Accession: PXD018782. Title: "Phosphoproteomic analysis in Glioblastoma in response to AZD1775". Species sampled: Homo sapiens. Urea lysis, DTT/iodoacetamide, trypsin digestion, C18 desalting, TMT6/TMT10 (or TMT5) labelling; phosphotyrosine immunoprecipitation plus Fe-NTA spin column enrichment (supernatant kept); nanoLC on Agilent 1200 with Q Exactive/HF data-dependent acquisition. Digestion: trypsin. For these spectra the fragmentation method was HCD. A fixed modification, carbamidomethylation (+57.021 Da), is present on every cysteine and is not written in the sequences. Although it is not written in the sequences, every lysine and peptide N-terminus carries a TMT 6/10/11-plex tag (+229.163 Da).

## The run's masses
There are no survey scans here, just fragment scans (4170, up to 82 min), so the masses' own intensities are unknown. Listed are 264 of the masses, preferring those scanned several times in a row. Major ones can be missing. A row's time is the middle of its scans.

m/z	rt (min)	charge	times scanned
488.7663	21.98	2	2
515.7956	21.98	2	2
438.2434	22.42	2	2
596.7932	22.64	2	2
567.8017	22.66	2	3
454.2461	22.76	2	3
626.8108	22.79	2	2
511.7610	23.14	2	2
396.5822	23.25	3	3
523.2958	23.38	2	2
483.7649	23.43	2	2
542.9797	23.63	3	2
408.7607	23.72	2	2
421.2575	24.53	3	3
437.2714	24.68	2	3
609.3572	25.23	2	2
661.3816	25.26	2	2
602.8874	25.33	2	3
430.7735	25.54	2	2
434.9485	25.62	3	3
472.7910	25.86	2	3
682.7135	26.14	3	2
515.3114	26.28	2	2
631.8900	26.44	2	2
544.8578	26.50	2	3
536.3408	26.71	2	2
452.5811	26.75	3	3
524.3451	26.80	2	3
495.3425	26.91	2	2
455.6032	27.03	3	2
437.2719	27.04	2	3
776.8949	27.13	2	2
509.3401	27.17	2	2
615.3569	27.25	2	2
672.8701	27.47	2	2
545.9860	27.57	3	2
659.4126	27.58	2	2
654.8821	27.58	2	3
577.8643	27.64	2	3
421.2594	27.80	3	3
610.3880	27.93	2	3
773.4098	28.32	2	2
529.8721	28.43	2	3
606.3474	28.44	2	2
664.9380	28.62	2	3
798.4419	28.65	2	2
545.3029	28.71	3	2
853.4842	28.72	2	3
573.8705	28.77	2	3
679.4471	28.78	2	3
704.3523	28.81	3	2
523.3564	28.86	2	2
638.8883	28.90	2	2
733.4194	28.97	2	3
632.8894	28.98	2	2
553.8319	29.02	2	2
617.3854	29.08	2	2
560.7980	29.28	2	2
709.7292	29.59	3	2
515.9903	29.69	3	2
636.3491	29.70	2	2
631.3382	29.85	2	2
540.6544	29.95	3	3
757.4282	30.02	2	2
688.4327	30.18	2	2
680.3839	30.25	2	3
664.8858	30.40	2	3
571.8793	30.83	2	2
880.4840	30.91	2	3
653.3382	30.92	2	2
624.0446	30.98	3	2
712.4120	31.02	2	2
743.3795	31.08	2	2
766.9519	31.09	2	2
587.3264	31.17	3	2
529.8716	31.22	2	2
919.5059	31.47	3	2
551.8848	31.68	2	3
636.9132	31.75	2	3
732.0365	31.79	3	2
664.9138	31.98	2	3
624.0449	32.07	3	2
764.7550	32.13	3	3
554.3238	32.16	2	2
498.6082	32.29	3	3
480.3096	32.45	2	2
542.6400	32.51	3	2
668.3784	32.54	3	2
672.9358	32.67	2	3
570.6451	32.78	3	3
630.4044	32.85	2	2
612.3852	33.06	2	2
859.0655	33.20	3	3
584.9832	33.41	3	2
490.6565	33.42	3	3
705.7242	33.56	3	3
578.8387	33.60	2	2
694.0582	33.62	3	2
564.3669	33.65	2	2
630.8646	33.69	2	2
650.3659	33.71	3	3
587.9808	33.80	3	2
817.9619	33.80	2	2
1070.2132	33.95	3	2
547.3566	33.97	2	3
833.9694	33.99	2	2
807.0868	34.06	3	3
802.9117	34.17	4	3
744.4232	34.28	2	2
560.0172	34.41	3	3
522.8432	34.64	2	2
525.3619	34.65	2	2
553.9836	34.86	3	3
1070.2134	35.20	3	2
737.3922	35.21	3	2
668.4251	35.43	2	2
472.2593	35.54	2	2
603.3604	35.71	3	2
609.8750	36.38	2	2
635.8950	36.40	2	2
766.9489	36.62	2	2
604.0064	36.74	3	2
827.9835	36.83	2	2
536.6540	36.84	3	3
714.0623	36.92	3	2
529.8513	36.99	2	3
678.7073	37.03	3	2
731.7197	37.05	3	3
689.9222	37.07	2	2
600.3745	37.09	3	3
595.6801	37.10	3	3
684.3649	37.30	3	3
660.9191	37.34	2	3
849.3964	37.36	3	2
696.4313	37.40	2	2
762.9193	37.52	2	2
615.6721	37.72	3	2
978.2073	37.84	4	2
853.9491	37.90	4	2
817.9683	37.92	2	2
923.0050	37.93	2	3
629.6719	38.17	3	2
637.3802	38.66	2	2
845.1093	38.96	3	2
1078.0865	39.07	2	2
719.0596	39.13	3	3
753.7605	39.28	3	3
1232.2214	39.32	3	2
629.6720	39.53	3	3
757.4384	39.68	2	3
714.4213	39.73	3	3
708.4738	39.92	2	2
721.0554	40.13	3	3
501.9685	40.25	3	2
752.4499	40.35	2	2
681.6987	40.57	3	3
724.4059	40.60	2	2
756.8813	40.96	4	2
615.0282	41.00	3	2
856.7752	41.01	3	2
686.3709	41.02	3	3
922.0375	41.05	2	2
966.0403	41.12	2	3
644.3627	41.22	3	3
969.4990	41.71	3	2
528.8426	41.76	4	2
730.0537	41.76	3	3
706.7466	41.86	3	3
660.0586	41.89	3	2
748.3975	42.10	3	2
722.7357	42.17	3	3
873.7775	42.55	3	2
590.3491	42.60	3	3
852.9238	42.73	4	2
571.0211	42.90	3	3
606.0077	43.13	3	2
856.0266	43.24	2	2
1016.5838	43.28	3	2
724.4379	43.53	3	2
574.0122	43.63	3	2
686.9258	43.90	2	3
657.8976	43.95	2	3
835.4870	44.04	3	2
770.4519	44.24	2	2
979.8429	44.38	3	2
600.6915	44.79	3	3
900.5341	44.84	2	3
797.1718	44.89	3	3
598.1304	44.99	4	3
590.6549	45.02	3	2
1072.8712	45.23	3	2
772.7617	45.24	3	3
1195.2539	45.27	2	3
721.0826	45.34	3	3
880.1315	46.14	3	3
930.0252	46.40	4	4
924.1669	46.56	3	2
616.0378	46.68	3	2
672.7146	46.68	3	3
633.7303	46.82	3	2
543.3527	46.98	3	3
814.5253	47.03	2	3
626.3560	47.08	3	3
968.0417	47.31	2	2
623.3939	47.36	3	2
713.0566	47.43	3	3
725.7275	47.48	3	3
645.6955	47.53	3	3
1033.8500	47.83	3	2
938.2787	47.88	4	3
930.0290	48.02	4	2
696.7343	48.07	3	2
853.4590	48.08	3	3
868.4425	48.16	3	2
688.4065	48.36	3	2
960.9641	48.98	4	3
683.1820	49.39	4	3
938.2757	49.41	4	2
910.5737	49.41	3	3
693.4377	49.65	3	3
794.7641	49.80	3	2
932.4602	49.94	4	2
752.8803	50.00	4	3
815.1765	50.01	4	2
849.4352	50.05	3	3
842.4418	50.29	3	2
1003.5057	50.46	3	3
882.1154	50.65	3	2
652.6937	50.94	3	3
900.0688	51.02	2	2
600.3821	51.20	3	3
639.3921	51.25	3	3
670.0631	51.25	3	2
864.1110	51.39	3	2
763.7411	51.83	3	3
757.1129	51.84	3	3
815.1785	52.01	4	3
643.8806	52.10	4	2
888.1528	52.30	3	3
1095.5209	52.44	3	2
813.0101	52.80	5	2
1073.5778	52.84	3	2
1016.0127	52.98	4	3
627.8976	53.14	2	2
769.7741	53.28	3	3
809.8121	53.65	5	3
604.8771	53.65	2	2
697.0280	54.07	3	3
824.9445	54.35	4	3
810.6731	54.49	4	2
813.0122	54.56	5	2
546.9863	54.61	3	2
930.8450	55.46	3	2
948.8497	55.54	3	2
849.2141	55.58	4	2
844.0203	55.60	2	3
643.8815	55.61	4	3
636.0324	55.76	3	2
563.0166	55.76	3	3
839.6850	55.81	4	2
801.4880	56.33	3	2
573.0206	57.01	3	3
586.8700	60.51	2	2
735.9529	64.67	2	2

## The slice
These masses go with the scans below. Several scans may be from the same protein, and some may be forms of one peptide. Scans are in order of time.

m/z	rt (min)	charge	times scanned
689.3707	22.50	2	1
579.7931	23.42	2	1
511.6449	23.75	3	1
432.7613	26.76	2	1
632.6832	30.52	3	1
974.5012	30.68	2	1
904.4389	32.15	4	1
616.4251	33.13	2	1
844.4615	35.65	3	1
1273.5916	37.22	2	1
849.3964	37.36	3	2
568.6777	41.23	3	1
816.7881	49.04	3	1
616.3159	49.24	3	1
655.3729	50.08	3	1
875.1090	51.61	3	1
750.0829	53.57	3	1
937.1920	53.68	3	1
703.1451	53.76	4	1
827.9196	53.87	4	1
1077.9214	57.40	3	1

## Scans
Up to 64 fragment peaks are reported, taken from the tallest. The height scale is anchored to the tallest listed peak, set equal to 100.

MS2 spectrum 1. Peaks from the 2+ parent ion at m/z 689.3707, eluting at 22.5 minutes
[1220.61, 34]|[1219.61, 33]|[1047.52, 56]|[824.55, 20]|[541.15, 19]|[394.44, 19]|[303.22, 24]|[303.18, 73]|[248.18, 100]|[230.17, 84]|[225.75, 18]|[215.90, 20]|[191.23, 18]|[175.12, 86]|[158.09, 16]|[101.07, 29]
Match: unknown

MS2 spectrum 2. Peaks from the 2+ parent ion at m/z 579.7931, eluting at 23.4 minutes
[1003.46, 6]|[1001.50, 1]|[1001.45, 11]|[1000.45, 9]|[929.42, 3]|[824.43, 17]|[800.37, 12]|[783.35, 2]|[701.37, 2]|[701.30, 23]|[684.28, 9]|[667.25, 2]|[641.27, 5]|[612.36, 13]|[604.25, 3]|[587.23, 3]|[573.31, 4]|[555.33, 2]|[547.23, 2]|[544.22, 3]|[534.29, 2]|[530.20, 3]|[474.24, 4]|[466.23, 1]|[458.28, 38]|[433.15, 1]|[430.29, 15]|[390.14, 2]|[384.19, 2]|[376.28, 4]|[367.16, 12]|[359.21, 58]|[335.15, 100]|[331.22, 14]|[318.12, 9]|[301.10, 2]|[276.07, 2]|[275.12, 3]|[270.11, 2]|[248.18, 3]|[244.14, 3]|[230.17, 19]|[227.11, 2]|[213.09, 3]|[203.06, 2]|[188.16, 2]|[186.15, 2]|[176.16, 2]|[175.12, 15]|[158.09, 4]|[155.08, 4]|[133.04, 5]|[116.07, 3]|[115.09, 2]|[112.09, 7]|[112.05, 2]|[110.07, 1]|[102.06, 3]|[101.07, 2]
Match: EVPGPDCR, 0.99
From: Fascin (FSCN1, Q16658)
Ion assignments: 102.06: Imm-E, 112.09: Imm-R-NH3, 133.04: Imm-C(cam), 155.08: internal-PG, 158.09: y1-NH3+, 175.12: y1+, 213.09: internal-PD, 230.17: cleaved tag, 270.11: internal-GPD, 276.07: internal-DC, 318.12: y2-NH3+, 331.22: a1+, 335.15: y2+, 359.21: b1+, 367.16: internal-PGPD, 430.29: a2+, 433.15: y3-NH3+, 458.28: b2+, 530.20: y4-NH3+, 547.23: y4+, 555.33: b3+, 587.23: y5-NH3+, 604.25: y5+, 612.36: b4+, 684.28: y6-NH3+, 701.30: y6+, 783.35: y7-NH3+, 800.37: y7+, 824.43: b6+

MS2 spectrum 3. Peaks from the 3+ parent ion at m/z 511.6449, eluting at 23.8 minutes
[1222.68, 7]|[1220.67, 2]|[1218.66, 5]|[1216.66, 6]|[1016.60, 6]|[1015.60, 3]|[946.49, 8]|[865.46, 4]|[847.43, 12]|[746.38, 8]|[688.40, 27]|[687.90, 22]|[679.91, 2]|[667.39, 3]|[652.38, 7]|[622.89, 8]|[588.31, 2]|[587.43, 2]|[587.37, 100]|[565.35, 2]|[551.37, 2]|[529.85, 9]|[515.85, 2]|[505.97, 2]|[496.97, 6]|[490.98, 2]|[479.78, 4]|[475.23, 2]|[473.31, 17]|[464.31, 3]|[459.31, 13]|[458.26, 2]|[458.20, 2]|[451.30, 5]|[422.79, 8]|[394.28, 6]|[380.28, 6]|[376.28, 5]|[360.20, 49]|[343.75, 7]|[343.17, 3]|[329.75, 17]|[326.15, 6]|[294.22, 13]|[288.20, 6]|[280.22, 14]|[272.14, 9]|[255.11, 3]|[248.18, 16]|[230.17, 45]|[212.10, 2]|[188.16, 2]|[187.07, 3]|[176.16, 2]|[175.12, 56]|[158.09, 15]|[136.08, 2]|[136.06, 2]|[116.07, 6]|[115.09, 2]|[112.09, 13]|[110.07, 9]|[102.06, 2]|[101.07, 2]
Match: KVTGTLDANR, 0.99
From: Fascin (FSCN1, Q16658)
Ion assignments: 112.09: Imm-R-NH3, 158.09: y1-NH3+, 175.12: y1+, 187.07: internal-DA, 230.17: cleaved tag, 272.14: y2-NH3+, 294.22: b1++, 343.17: y3-NH3+, 343.75: b2++, 360.20: y3+, 394.28: b3++, 422.79: b4++, 458.20: y4-NH3+, 464.31: b5-H2O++, 473.31: b5++, 475.23: y4+, 505.97: precursor-NH3+++, 529.85: b6++, 587.37: b7++, 587.43: b1+, 588.31: y5+, 622.89: b8++, 679.91: b9++, 746.38: y7+, 847.43: y8+, 946.49: y9+

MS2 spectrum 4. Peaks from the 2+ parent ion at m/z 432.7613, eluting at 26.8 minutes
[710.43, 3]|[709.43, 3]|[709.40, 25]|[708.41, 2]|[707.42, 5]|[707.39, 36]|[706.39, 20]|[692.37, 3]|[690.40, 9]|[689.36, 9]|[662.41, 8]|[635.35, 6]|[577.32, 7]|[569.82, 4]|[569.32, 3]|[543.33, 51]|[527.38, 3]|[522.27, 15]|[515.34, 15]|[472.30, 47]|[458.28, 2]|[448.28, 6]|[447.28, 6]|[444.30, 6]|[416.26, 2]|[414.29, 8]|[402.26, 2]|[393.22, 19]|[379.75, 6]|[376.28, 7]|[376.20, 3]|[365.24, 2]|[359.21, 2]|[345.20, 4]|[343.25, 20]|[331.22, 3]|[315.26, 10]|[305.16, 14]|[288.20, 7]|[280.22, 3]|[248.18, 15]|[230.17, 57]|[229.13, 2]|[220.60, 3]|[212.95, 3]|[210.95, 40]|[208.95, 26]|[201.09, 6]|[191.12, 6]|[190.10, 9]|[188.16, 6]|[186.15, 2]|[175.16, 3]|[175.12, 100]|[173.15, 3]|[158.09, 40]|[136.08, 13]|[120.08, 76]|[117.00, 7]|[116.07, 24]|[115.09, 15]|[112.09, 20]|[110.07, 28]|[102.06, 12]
Match: unidentified

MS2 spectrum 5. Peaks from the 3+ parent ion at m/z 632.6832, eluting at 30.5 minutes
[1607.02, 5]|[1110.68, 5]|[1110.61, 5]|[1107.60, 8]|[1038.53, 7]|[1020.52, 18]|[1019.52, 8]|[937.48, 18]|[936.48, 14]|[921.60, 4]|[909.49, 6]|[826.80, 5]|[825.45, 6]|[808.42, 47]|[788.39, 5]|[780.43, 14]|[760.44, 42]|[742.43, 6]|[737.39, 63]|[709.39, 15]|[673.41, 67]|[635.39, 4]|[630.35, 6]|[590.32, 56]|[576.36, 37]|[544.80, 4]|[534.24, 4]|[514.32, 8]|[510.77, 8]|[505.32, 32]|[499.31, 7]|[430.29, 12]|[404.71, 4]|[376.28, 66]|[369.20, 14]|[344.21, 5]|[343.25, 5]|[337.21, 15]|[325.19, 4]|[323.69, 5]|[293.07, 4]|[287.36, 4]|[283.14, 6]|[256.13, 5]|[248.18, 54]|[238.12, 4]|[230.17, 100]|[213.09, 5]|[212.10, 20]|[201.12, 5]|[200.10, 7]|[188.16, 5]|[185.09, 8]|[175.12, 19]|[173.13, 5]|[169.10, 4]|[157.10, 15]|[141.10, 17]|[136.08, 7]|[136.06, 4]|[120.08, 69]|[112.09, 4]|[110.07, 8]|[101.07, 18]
Match: LSCFAQTVSPAEK, 0.99
From: Fascin (FSCN1, Q16658)
Ion assignments: 101.07: Imm-Q, 120.08: Imm-F, 141.10: internal-PA-CO, 157.10: internal-SP-CO, 169.10: internal-PA, 173.13: internal-TV-CO, 185.09: internal-SP, 200.10: internal-AQ, 201.12: internal-TV, 230.17: cleaved tag, 238.12: internal-SPA-H2O, 256.13: internal-SPA, 337.21: y4++, 343.25: b1+, 376.28: y1+, 430.29: b2+, 505.32: y2+, 576.36: y3+, 590.32: b3+, 673.41: y4+, 709.39: a4+, 737.39: b4+, 742.43: y5-H2O+, 760.44: y5+, 780.43: a5+, 808.42: b5+, 936.48: b6+, 1019.52: b7-H2O+

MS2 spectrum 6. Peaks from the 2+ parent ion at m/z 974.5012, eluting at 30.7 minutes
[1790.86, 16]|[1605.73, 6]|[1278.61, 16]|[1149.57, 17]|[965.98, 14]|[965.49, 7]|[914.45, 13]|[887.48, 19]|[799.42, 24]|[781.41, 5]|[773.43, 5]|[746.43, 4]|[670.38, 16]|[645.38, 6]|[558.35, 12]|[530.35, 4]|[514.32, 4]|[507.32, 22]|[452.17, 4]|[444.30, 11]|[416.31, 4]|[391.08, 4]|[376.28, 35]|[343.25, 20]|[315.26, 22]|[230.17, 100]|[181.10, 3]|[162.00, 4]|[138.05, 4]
Match: LTNSQNFDEYMK, 0.99
From: Fatty acid-binding protein, brain (FABP7, O15540)
Ion assignments: 230.17: cleaved tag, 315.26: a1+, 343.25: b1+, 376.28: y1+, 416.31: a2+, 444.30: b2+, 507.32: y2+, 530.35: a3+, 558.35: b3+, 645.38: b4+, 670.38: y3+, 773.43: b5+, 781.41: y4-H2O+, 799.42: y4+, 887.48: b6+, 914.45: y5+, 965.49: precursor-H2O++, 965.98: precursor-NH3++, 1149.57: b8+, 1278.61: b9+, 1605.73: y11+

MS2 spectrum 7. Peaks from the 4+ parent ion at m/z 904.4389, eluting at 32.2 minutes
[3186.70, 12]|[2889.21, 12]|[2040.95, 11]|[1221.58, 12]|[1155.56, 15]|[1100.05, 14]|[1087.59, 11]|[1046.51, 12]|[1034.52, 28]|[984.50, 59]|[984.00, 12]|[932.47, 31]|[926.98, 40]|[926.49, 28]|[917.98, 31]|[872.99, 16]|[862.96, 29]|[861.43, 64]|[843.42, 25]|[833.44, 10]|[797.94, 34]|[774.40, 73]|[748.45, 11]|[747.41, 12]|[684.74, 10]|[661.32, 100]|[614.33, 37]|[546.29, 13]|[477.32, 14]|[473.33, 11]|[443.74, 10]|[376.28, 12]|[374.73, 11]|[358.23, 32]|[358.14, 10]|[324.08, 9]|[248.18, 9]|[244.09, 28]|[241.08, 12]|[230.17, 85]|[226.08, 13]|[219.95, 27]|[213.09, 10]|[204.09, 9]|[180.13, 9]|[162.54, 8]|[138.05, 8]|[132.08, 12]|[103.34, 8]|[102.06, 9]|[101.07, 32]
Match: QGMDLSANQDEETDQETFQLEIDRDTK, 0.99
From: Fascin (FSCN1, Q16658)
Ion assignments: 101.07: Imm-Q, 102.06: Imm-E, 180.13: y1-NH3++, 230.17: cleaved tag, 244.09: internal-QD, 358.14: internal-NQD, 358.23: b1+, 374.73: y4++, 376.28: y1+, 477.32: y2+, 546.29: b3+, 661.32: b4+, 747.41: y10++, 748.45: y4+, 774.40: b5+, 797.94: y11++, 833.44: a6+, 843.42: b6-H2O+, 861.43: b6+, 917.98: y13-NH3++, 926.49: y13++, 926.98: y13++ iso1, 932.47: b7+, 984.00: y14++, 1034.52: y15++, 1046.51: b8+, 1087.59: y7-H2O+

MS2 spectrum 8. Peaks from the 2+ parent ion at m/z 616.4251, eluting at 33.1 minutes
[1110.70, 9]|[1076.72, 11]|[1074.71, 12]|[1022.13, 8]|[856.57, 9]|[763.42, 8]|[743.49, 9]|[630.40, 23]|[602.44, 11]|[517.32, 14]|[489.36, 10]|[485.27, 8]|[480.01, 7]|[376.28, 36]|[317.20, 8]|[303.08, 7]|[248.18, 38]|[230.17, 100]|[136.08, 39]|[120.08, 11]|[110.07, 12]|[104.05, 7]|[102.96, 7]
Match: not identified

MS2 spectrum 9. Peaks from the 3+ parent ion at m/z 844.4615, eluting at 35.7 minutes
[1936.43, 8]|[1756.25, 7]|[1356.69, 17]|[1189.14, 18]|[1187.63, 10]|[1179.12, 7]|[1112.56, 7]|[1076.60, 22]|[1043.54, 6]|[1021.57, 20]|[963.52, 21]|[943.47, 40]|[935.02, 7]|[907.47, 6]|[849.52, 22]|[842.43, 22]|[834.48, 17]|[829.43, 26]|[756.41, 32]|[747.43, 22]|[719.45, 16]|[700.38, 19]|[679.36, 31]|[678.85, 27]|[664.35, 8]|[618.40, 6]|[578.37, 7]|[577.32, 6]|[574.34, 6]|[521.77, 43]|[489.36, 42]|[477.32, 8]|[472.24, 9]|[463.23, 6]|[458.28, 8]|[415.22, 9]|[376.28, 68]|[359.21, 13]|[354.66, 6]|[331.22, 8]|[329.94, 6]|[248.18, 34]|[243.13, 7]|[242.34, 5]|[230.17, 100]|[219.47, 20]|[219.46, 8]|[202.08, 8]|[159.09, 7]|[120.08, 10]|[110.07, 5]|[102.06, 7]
Match: VENQENVSNLVIEDTELK, 0.99
From: Adenylyl cyclase-associated protein 1 (CAP1, Q01518)
Ion assignments: 102.06: Imm-E, 230.17: cleaved tag, 376.28: y1+, 458.28: b2+, 489.36: y2+, 618.40: y3+, 700.38: b4+, 719.45: y4+, 829.43: b5+, 834.48: y5+, 943.47: b6+, 963.52: y6+, 1076.60: y7+, 1356.69: b10+
Likely co-fragmented peptide: EAFSLFDKDGDGTITTK, charge 3, m/z 844.80; its peaks: 477.32: y2+, 577.32: b3+, 578.37: y3+, 664.35: b4+, 849.52: y6+, 1021.57: y8+

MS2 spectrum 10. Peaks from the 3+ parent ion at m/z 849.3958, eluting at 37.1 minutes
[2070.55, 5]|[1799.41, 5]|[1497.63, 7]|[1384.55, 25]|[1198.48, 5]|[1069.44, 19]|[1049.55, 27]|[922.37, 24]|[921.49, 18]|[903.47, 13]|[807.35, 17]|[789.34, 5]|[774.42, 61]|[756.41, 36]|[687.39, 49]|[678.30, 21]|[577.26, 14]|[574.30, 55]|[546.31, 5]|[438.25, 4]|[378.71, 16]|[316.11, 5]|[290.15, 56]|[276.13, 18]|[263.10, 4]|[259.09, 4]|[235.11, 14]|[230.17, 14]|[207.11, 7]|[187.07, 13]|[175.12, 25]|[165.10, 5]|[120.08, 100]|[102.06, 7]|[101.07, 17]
Match: NTEISFQLGEEFDETTADDR, 0.99
From: Fatty acid-binding protein, brain (FABP7, O15540)
Ion assignments: 101.07: Imm-Q, 102.06: Imm-E, 120.08: Imm-F, 175.12: y1+, 187.07: internal-GE, 207.11: internal-SF-CO, 230.17: cleaved tag, 235.11: internal-SF, 259.09: internal-EE, 263.10: internal-FD, 276.13: internal-FQ, 290.15: y2+, 316.11: internal-GEE, 546.31: a3+, 574.30: b3+, 577.26: y5+, 678.30: y6+, 687.39: b4+, 756.41: b5-H2O+, 774.42: b5+, 789.34: y7-H2O+, 807.35: y7+, 903.47: b6-H2O+, 921.49: b6+, 922.37: y8+, 1049.55: b7+, 1069.44: y9+, 1198.48: y10+, 1384.55: y12+, 1497.63: y13+

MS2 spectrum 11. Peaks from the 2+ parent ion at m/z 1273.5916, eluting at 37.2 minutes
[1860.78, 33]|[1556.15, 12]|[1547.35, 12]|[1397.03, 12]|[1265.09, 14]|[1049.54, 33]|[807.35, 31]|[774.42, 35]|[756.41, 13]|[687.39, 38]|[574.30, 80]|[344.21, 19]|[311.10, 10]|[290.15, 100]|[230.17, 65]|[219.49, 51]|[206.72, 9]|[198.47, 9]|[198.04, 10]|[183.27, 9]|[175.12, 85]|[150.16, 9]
Same neutral mass as scan 10, at another charge and at about the same time. Recurring here: scan 10's b3+, b4+, b5+, b7+, y1+, y2+ and y7+.
Match: NTEISFQLGEEFDETTADDR, 0.90
From: Fatty acid-binding protein, brain (FABP7, O15540)
Ion assignments: 175.12: y1+, 230.17: cleaved tag, 290.15: y2+, 344.21: b1+, 574.30: b3+, 687.39: b4+, 756.41: b5-H2O+, 774.42: b5+, 807.35: y7+, 1049.54: b7+, 1265.09: precursor-NH3++

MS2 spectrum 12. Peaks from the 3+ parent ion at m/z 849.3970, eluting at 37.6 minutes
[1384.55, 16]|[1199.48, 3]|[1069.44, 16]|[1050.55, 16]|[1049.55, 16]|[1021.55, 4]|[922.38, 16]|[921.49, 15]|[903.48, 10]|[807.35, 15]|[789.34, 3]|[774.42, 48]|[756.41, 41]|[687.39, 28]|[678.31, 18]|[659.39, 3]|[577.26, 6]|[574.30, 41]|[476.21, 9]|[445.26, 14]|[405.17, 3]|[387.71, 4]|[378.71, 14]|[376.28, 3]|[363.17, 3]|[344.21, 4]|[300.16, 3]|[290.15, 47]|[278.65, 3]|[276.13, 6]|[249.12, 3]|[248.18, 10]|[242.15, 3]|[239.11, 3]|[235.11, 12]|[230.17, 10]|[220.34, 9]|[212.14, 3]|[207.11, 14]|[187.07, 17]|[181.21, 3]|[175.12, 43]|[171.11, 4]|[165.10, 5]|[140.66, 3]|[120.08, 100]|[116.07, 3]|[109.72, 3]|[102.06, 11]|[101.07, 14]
Same neutral mass as scan 11, in a different charge state and at about the same time. Shared peaks include scan 11's b1+, b3+, b4+, b5+, b7+, y1+, y2+ and y7+.
Match: NTEISFQLGEEFDETTADDR, 0.99
From: Fatty acid-binding protein, brain (FABP7, O15540)
Ion assignments: 101.07: Imm-Q, 102.06: Imm-E, 120.08: Imm-F, 171.11: internal-LG, 175.12: y1+, 187.07: internal-GE, 207.11: internal-SF-CO, 230.17: cleaved tag, 235.11: internal-SF, 242.15: internal-QL, 276.13: internal-FQ, 290.15: y2+, 300.16: internal-LGE, 344.21: b1+, 363.17: internal-SFQ, 405.17: y3+, 445.26: b2+, 476.21: y4+, 574.30: b3+, 577.26: y5+, 659.39: a4+, 678.31: y6+, 687.39: b4+, 756.41: b5-H2O+, 774.42: b5+, 789.34: y7-H2O+, 807.35: y7+, 903.48: b6-H2O+, 921.49: b6+, 922.38: y8+, 1021.55: a7+, 1049.55: b7+, 1050.55: b7+ iso1, 1069.44: y9+, 1384.55: y12+

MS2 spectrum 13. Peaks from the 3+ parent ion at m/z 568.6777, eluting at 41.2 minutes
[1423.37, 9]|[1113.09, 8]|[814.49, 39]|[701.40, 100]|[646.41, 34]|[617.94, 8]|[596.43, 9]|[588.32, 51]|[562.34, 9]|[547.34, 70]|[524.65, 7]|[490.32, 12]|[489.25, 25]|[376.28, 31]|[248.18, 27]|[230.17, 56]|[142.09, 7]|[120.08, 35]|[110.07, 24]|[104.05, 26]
Match: GSDVIIMLVGNK, 0.99
From: Ras-related protein Rab-6A (RAB6A, P20340) (or a close relative)
Ion assignments: 104.05: Imm-M, 230.17: cleaved tag, 376.28: y1+, 489.25: b3+, 490.32: y2+, 547.34: y3+, 588.32: b4+, 646.41: y4+, 701.40: b5+, 814.49: b6+

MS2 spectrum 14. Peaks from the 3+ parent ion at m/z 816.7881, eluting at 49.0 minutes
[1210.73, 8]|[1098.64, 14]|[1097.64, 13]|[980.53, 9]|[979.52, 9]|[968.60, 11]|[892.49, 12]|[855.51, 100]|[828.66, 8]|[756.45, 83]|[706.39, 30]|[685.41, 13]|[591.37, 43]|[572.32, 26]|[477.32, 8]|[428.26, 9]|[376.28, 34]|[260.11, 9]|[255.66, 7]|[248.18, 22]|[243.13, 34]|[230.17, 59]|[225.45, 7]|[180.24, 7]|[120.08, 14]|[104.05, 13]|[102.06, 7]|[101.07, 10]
Match: NLDLAVLELMQSSVDNTK, 0.99
From: DNA-dependent protein kinase catalytic subunit (PRKDC, P78527)
Ion assignments: 101.07: Imm-Q, 102.06: Imm-E, 104.05: Imm-M, 230.17: cleaved tag, 243.13: internal-LE, 260.11: internal-MQ, 376.28: y1+, 477.32: y2+, 572.32: b3+, 591.37: y3+, 685.41: b4+, 706.39: y4+, 756.45: b5+, 855.51: b6+, 892.49: y6+, 968.60: b7+, 979.52: y7+, 980.53: y7+ iso1, 1097.64: b8+, 1098.64: b8+ iso1, 1210.73: b9+

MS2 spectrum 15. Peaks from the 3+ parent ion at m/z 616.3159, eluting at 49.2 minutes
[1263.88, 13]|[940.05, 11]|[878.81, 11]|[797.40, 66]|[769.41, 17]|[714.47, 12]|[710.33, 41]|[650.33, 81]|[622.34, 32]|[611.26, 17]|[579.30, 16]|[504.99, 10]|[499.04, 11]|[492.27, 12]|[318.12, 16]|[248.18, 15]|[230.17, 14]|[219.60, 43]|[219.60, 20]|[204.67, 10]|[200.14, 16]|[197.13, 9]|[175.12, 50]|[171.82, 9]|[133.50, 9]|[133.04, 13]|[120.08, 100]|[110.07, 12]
Match: DFSAFINLVEFCR, 0.99
From: DNA-dependent protein kinase catalytic subunit (PRKDC, P78527)
Ion assignments: 120.08: Imm-F, 133.04: Imm-C(cam), 175.12: y1+, 230.17: cleaved tag, 318.12: y2-NH3+, 492.27: b2+, 579.30: b3+, 611.26: y4+, 622.34: a4+, 650.33: b4+, 710.33: y5+, 769.41: a5+, 797.40: b5+

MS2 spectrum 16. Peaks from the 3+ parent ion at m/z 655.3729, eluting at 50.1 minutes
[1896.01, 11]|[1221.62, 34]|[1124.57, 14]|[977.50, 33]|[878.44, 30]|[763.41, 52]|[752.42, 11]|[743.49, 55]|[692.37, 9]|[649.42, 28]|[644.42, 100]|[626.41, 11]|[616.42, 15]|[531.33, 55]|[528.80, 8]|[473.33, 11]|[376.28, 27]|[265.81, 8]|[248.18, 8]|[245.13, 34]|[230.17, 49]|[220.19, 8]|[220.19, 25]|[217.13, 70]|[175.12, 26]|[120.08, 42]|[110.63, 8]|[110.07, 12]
Match: LTSLVPFVDAFQLER, 0.99
From: Eukaryotic translation initiation factor 3 subunit A (EIF3A, Q14152)
Ion assignments: 120.08: Imm-F, 175.12: y1+, 217.13: internal-PF-CO, 230.17: cleaved tag, 245.13: internal-PF, 531.33: b3+, 616.42: a4+, 626.41: b4-H2O+, 644.42: b4+, 692.37: y5+, 743.49: b5+, 763.41: y6+, 878.44: y7+, 977.50: y8+, 1124.57: y9+, 1221.62: y10+

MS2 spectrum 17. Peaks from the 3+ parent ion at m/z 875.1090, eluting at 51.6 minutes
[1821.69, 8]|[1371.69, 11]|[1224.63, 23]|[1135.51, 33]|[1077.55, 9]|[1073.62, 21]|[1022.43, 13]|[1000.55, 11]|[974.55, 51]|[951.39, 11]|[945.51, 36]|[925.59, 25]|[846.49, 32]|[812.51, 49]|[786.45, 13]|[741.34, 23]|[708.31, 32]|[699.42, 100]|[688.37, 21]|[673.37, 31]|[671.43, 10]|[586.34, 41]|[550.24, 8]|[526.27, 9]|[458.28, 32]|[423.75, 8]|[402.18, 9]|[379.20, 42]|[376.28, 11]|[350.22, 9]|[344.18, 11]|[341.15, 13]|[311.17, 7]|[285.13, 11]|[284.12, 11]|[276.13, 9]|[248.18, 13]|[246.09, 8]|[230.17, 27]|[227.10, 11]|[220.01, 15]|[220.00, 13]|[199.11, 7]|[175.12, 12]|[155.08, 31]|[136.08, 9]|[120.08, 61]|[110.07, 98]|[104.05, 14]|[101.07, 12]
Match: VEQLFQVMNGILAQDSACSQR, 0.99
From: DNA-dependent protein kinase catalytic subunit (PRKDC, P78527)
Ion assignments: 101.07: Imm-Q, 104.05: Imm-M, 120.08: Imm-F, 175.12: y1+, 230.17: cleaved tag, 246.09: internal-MN, 276.13: internal-FQ, 402.18: internal-VMNG, 458.28: b2+, 550.24: y4+, 586.34: b3+, 671.43: a4+, 699.42: b4+, 708.31: y6+, 846.49: b5+, 951.39: y8+, 974.55: b6+, 1022.43: y9+, 1073.62: b7+, 1135.51: y10+
Likely co-fragmented peptide: LDQILLNGNNITMLVPGGEGPEV, charge 3, m/z 874.81; its peaks: 344.18: y3+, 741.34: y8+, 812.51: b5+, 925.59: b6+

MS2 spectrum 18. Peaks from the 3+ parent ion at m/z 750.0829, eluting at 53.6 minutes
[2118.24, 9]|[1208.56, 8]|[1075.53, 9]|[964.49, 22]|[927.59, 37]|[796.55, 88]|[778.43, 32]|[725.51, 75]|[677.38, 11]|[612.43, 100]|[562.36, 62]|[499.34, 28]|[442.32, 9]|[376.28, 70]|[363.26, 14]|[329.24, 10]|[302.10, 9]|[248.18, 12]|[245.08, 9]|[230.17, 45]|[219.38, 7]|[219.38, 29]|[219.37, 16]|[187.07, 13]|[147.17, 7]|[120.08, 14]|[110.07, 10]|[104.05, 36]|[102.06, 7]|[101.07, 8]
Match: VLGILAMIDEGETDWK, 0.99
From: Inorganic pyrophosphatase (PPA1, Q15181)
Ion assignments: 102.06: Imm-E, 104.05: Imm-M, 187.07: internal-EG, 230.17: cleaved tag, 245.08: internal-DE, 302.10: internal-DEG, 329.24: b1+, 376.28: y1+, 442.32: b2+, 499.34: b3+, 562.36: y2+, 612.43: b4+, 677.38: y3+, 725.51: b5+, 778.43: y4+, 796.55: b6+, 927.59: b7+, 964.49: y6+, 1075.53: y7-H2O+, 1208.56: y8+

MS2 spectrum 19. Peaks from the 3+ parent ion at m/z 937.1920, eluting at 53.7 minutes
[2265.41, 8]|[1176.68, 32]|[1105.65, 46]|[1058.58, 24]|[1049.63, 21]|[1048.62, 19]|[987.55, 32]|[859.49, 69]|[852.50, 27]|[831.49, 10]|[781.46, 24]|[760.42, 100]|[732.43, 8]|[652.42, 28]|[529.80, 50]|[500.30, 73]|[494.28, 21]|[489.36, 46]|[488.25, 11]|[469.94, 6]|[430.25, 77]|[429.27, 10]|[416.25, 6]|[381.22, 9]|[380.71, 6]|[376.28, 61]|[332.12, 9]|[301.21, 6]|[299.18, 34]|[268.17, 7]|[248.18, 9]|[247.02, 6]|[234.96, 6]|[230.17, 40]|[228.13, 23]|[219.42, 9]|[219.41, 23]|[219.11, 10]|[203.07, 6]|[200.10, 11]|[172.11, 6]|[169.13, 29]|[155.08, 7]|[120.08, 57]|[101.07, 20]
Match: AGAAPYVQAFDSLLAGPVAEYLK, 0.99
From: Adenylyl cyclase-associated protein 1 (CAP1, Q01518)
Ion assignments: 101.07: Imm-Q, 120.08: Imm-F, 155.08: internal-GP, 172.11: internal-QA-CO, 200.10: internal-QA, 203.07: internal-DS, 219.11: internal-AF, 228.13: internal-VQ, 230.17: cleaved tag, 268.17: internal-PVA, 301.21: b1+, 376.28: y1+, 429.27: b3+, 488.25: internal-PYVQ, 489.36: y2+, 500.30: b4+, 652.42: y3+, 732.43: a6+, 760.42: b6+, 781.46: y4+, 831.49: a7+, 852.50: y5+, 859.49: b7+, 987.55: b8+, 1048.62: y7+, 1049.63: y7+ iso1, 1058.58: b9+, 1105.65: y8+, 1176.68: y9+

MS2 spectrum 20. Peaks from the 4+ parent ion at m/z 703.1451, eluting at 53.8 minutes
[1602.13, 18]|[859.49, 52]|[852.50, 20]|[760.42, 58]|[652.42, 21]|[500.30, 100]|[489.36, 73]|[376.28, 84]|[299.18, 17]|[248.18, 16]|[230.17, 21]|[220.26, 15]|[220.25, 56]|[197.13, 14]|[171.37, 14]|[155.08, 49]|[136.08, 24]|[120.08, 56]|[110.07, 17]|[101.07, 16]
Same neutral mass as scan 19, at another charge and at about the same time. Shared peaks include that scan's b4+, b6+, b7+, y1+, y2+, y3+ and y5+.
Match: AGAAPYVQAFDSLLAGPVAEYLK, 0.90
From: Adenylyl cyclase-associated protein 1 (CAP1, Q01518)
Ion assignments: 101.07: Imm-Q, 120.08: Imm-F, 136.08: Imm-Y, 155.08: internal-GP, 197.13: internal-PV, 230.17: cleaved tag, 376.28: y1+, 489.36: y2+, 500.30: b4+, 652.42: y3+, 760.42: b6+, 852.50: y5+, 859.49: b7+

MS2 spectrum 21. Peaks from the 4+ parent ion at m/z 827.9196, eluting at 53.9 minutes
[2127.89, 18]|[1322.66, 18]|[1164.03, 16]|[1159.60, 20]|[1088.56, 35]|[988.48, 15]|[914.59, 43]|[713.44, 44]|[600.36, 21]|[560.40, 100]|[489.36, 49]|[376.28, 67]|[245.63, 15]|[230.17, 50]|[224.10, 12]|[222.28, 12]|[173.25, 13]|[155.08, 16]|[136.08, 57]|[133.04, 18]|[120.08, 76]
Match: IEQLCSGAAYCQFMDMLFPGSIALK, 0.90
From: Microtubule-associated protein RP/EB family member 1 (MAPRE1, Q15691)
Ion assignments: 120.08: Imm-F, 133.04: Imm-C(cam), 136.08: Imm-Y, 155.08: internal-PG, 230.17: cleaved tag, 376.28: y1+, 489.36: y2+, 560.40: y3+, 600.36: b3+, 713.44: b4+, 914.59: y7+, 1088.56: b8+, 1159.60: b9+, 1322.66: b10+

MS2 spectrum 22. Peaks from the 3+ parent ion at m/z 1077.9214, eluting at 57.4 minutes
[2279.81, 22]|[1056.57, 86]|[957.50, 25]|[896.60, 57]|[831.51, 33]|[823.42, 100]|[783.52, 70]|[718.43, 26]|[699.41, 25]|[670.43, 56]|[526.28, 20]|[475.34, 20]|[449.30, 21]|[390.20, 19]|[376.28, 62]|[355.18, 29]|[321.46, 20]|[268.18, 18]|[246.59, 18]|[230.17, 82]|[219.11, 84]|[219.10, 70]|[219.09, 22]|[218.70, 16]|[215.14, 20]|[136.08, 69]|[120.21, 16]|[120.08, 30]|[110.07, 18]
Match: CPLVGSNVPWAFMQGEIATILAGDVK, 0.90
From: Interferon regulatory factor 2-binding protein 2 (IRF2BP2, Q7Z5L9) (or a close relative)
Ion assignments: 120.08: Imm-F, 230.17: cleaved tag, 355.18: internal-PWA, 376.28: y1+, 390.20: b1+, 475.34: y2+, 699.41: b4+, 718.43: y5+, 831.51: y6+, 957.50: b7+, 1056.57: b8+

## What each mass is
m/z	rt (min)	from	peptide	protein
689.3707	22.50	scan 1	not assigned	-
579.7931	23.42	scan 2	EVPGPDCR	FSCN1
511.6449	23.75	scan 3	KVTGTLDANR	FSCN1
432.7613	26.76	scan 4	not assigned	-
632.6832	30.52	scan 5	LSCFAQTVSPAEK	FSCN1
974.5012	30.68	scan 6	LTNSQNFDEYMK	FABP7
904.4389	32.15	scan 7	QGMDLSANQDEETDQETFQLEIDRDTK	FSCN1
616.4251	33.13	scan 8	not assigned	-
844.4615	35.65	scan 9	VENQENVSNLVIEDTELK	CAP1
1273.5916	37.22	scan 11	NTEISFQLGEEFDETTADDR	FABP7
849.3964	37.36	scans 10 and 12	NTEISFQLGEEFDETTADDR	FABP7
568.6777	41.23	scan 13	GSDVIIMLVGNK	RAB6A (or a close relative)
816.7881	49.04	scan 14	NLDLAVLELMQSSVDNTK	PRKDC
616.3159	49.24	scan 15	DFSAFINLVEFCR	PRKDC
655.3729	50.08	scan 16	LTSLVPFVDAFQLER	EIF3A
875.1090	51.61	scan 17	VEQLFQVMNGILAQDSACSQR	PRKDC
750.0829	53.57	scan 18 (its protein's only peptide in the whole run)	VLGILAMIDEGETDWK	PPA1 (rests on one peptide)
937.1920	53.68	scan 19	AGAAPYVQAFDSLLAGPVAEYLK	CAP1
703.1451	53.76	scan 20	AGAAPYVQAFDSLLAGPVAEYLK	CAP1
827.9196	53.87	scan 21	IEQLCSGAAYCQFMDMLFPGSIALK	MAPRE1
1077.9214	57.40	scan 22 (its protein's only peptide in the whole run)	CPLVGSNVPWAFMQGEIATILAGDVK	IRF2BP2 (or a close relative) (rests on one peptide)

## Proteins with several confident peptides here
- Scans 2, 3, 5 and 7: 4 peptides of Fascin (FSCN1, Q16658). These scans cover residues 83-90, 119-131, 277-303 and 399-408 of its 493 residues.
- Scans 6, 10, 11 and 12: 2 peptides of Fatty acid-binding protein, brain (FABP7, O15540). These scans cover residues 11-22 and 60-79 of its 132 residues.
- Scans 9, 19 and 20: 2 peptides of Adenylyl cyclase-associated protein 1 (CAP1, Q01518). These scans cover residues 38-60 and 331-348 of its 475 residues.
- Scans 14, 15 and 17: 3 peptides of DNA-dependent protein kinase catalytic subunit (PRKDC, P78527). These scans cover residues 619-631, 1574-1591 and 3764-3784 of its 4128 residues.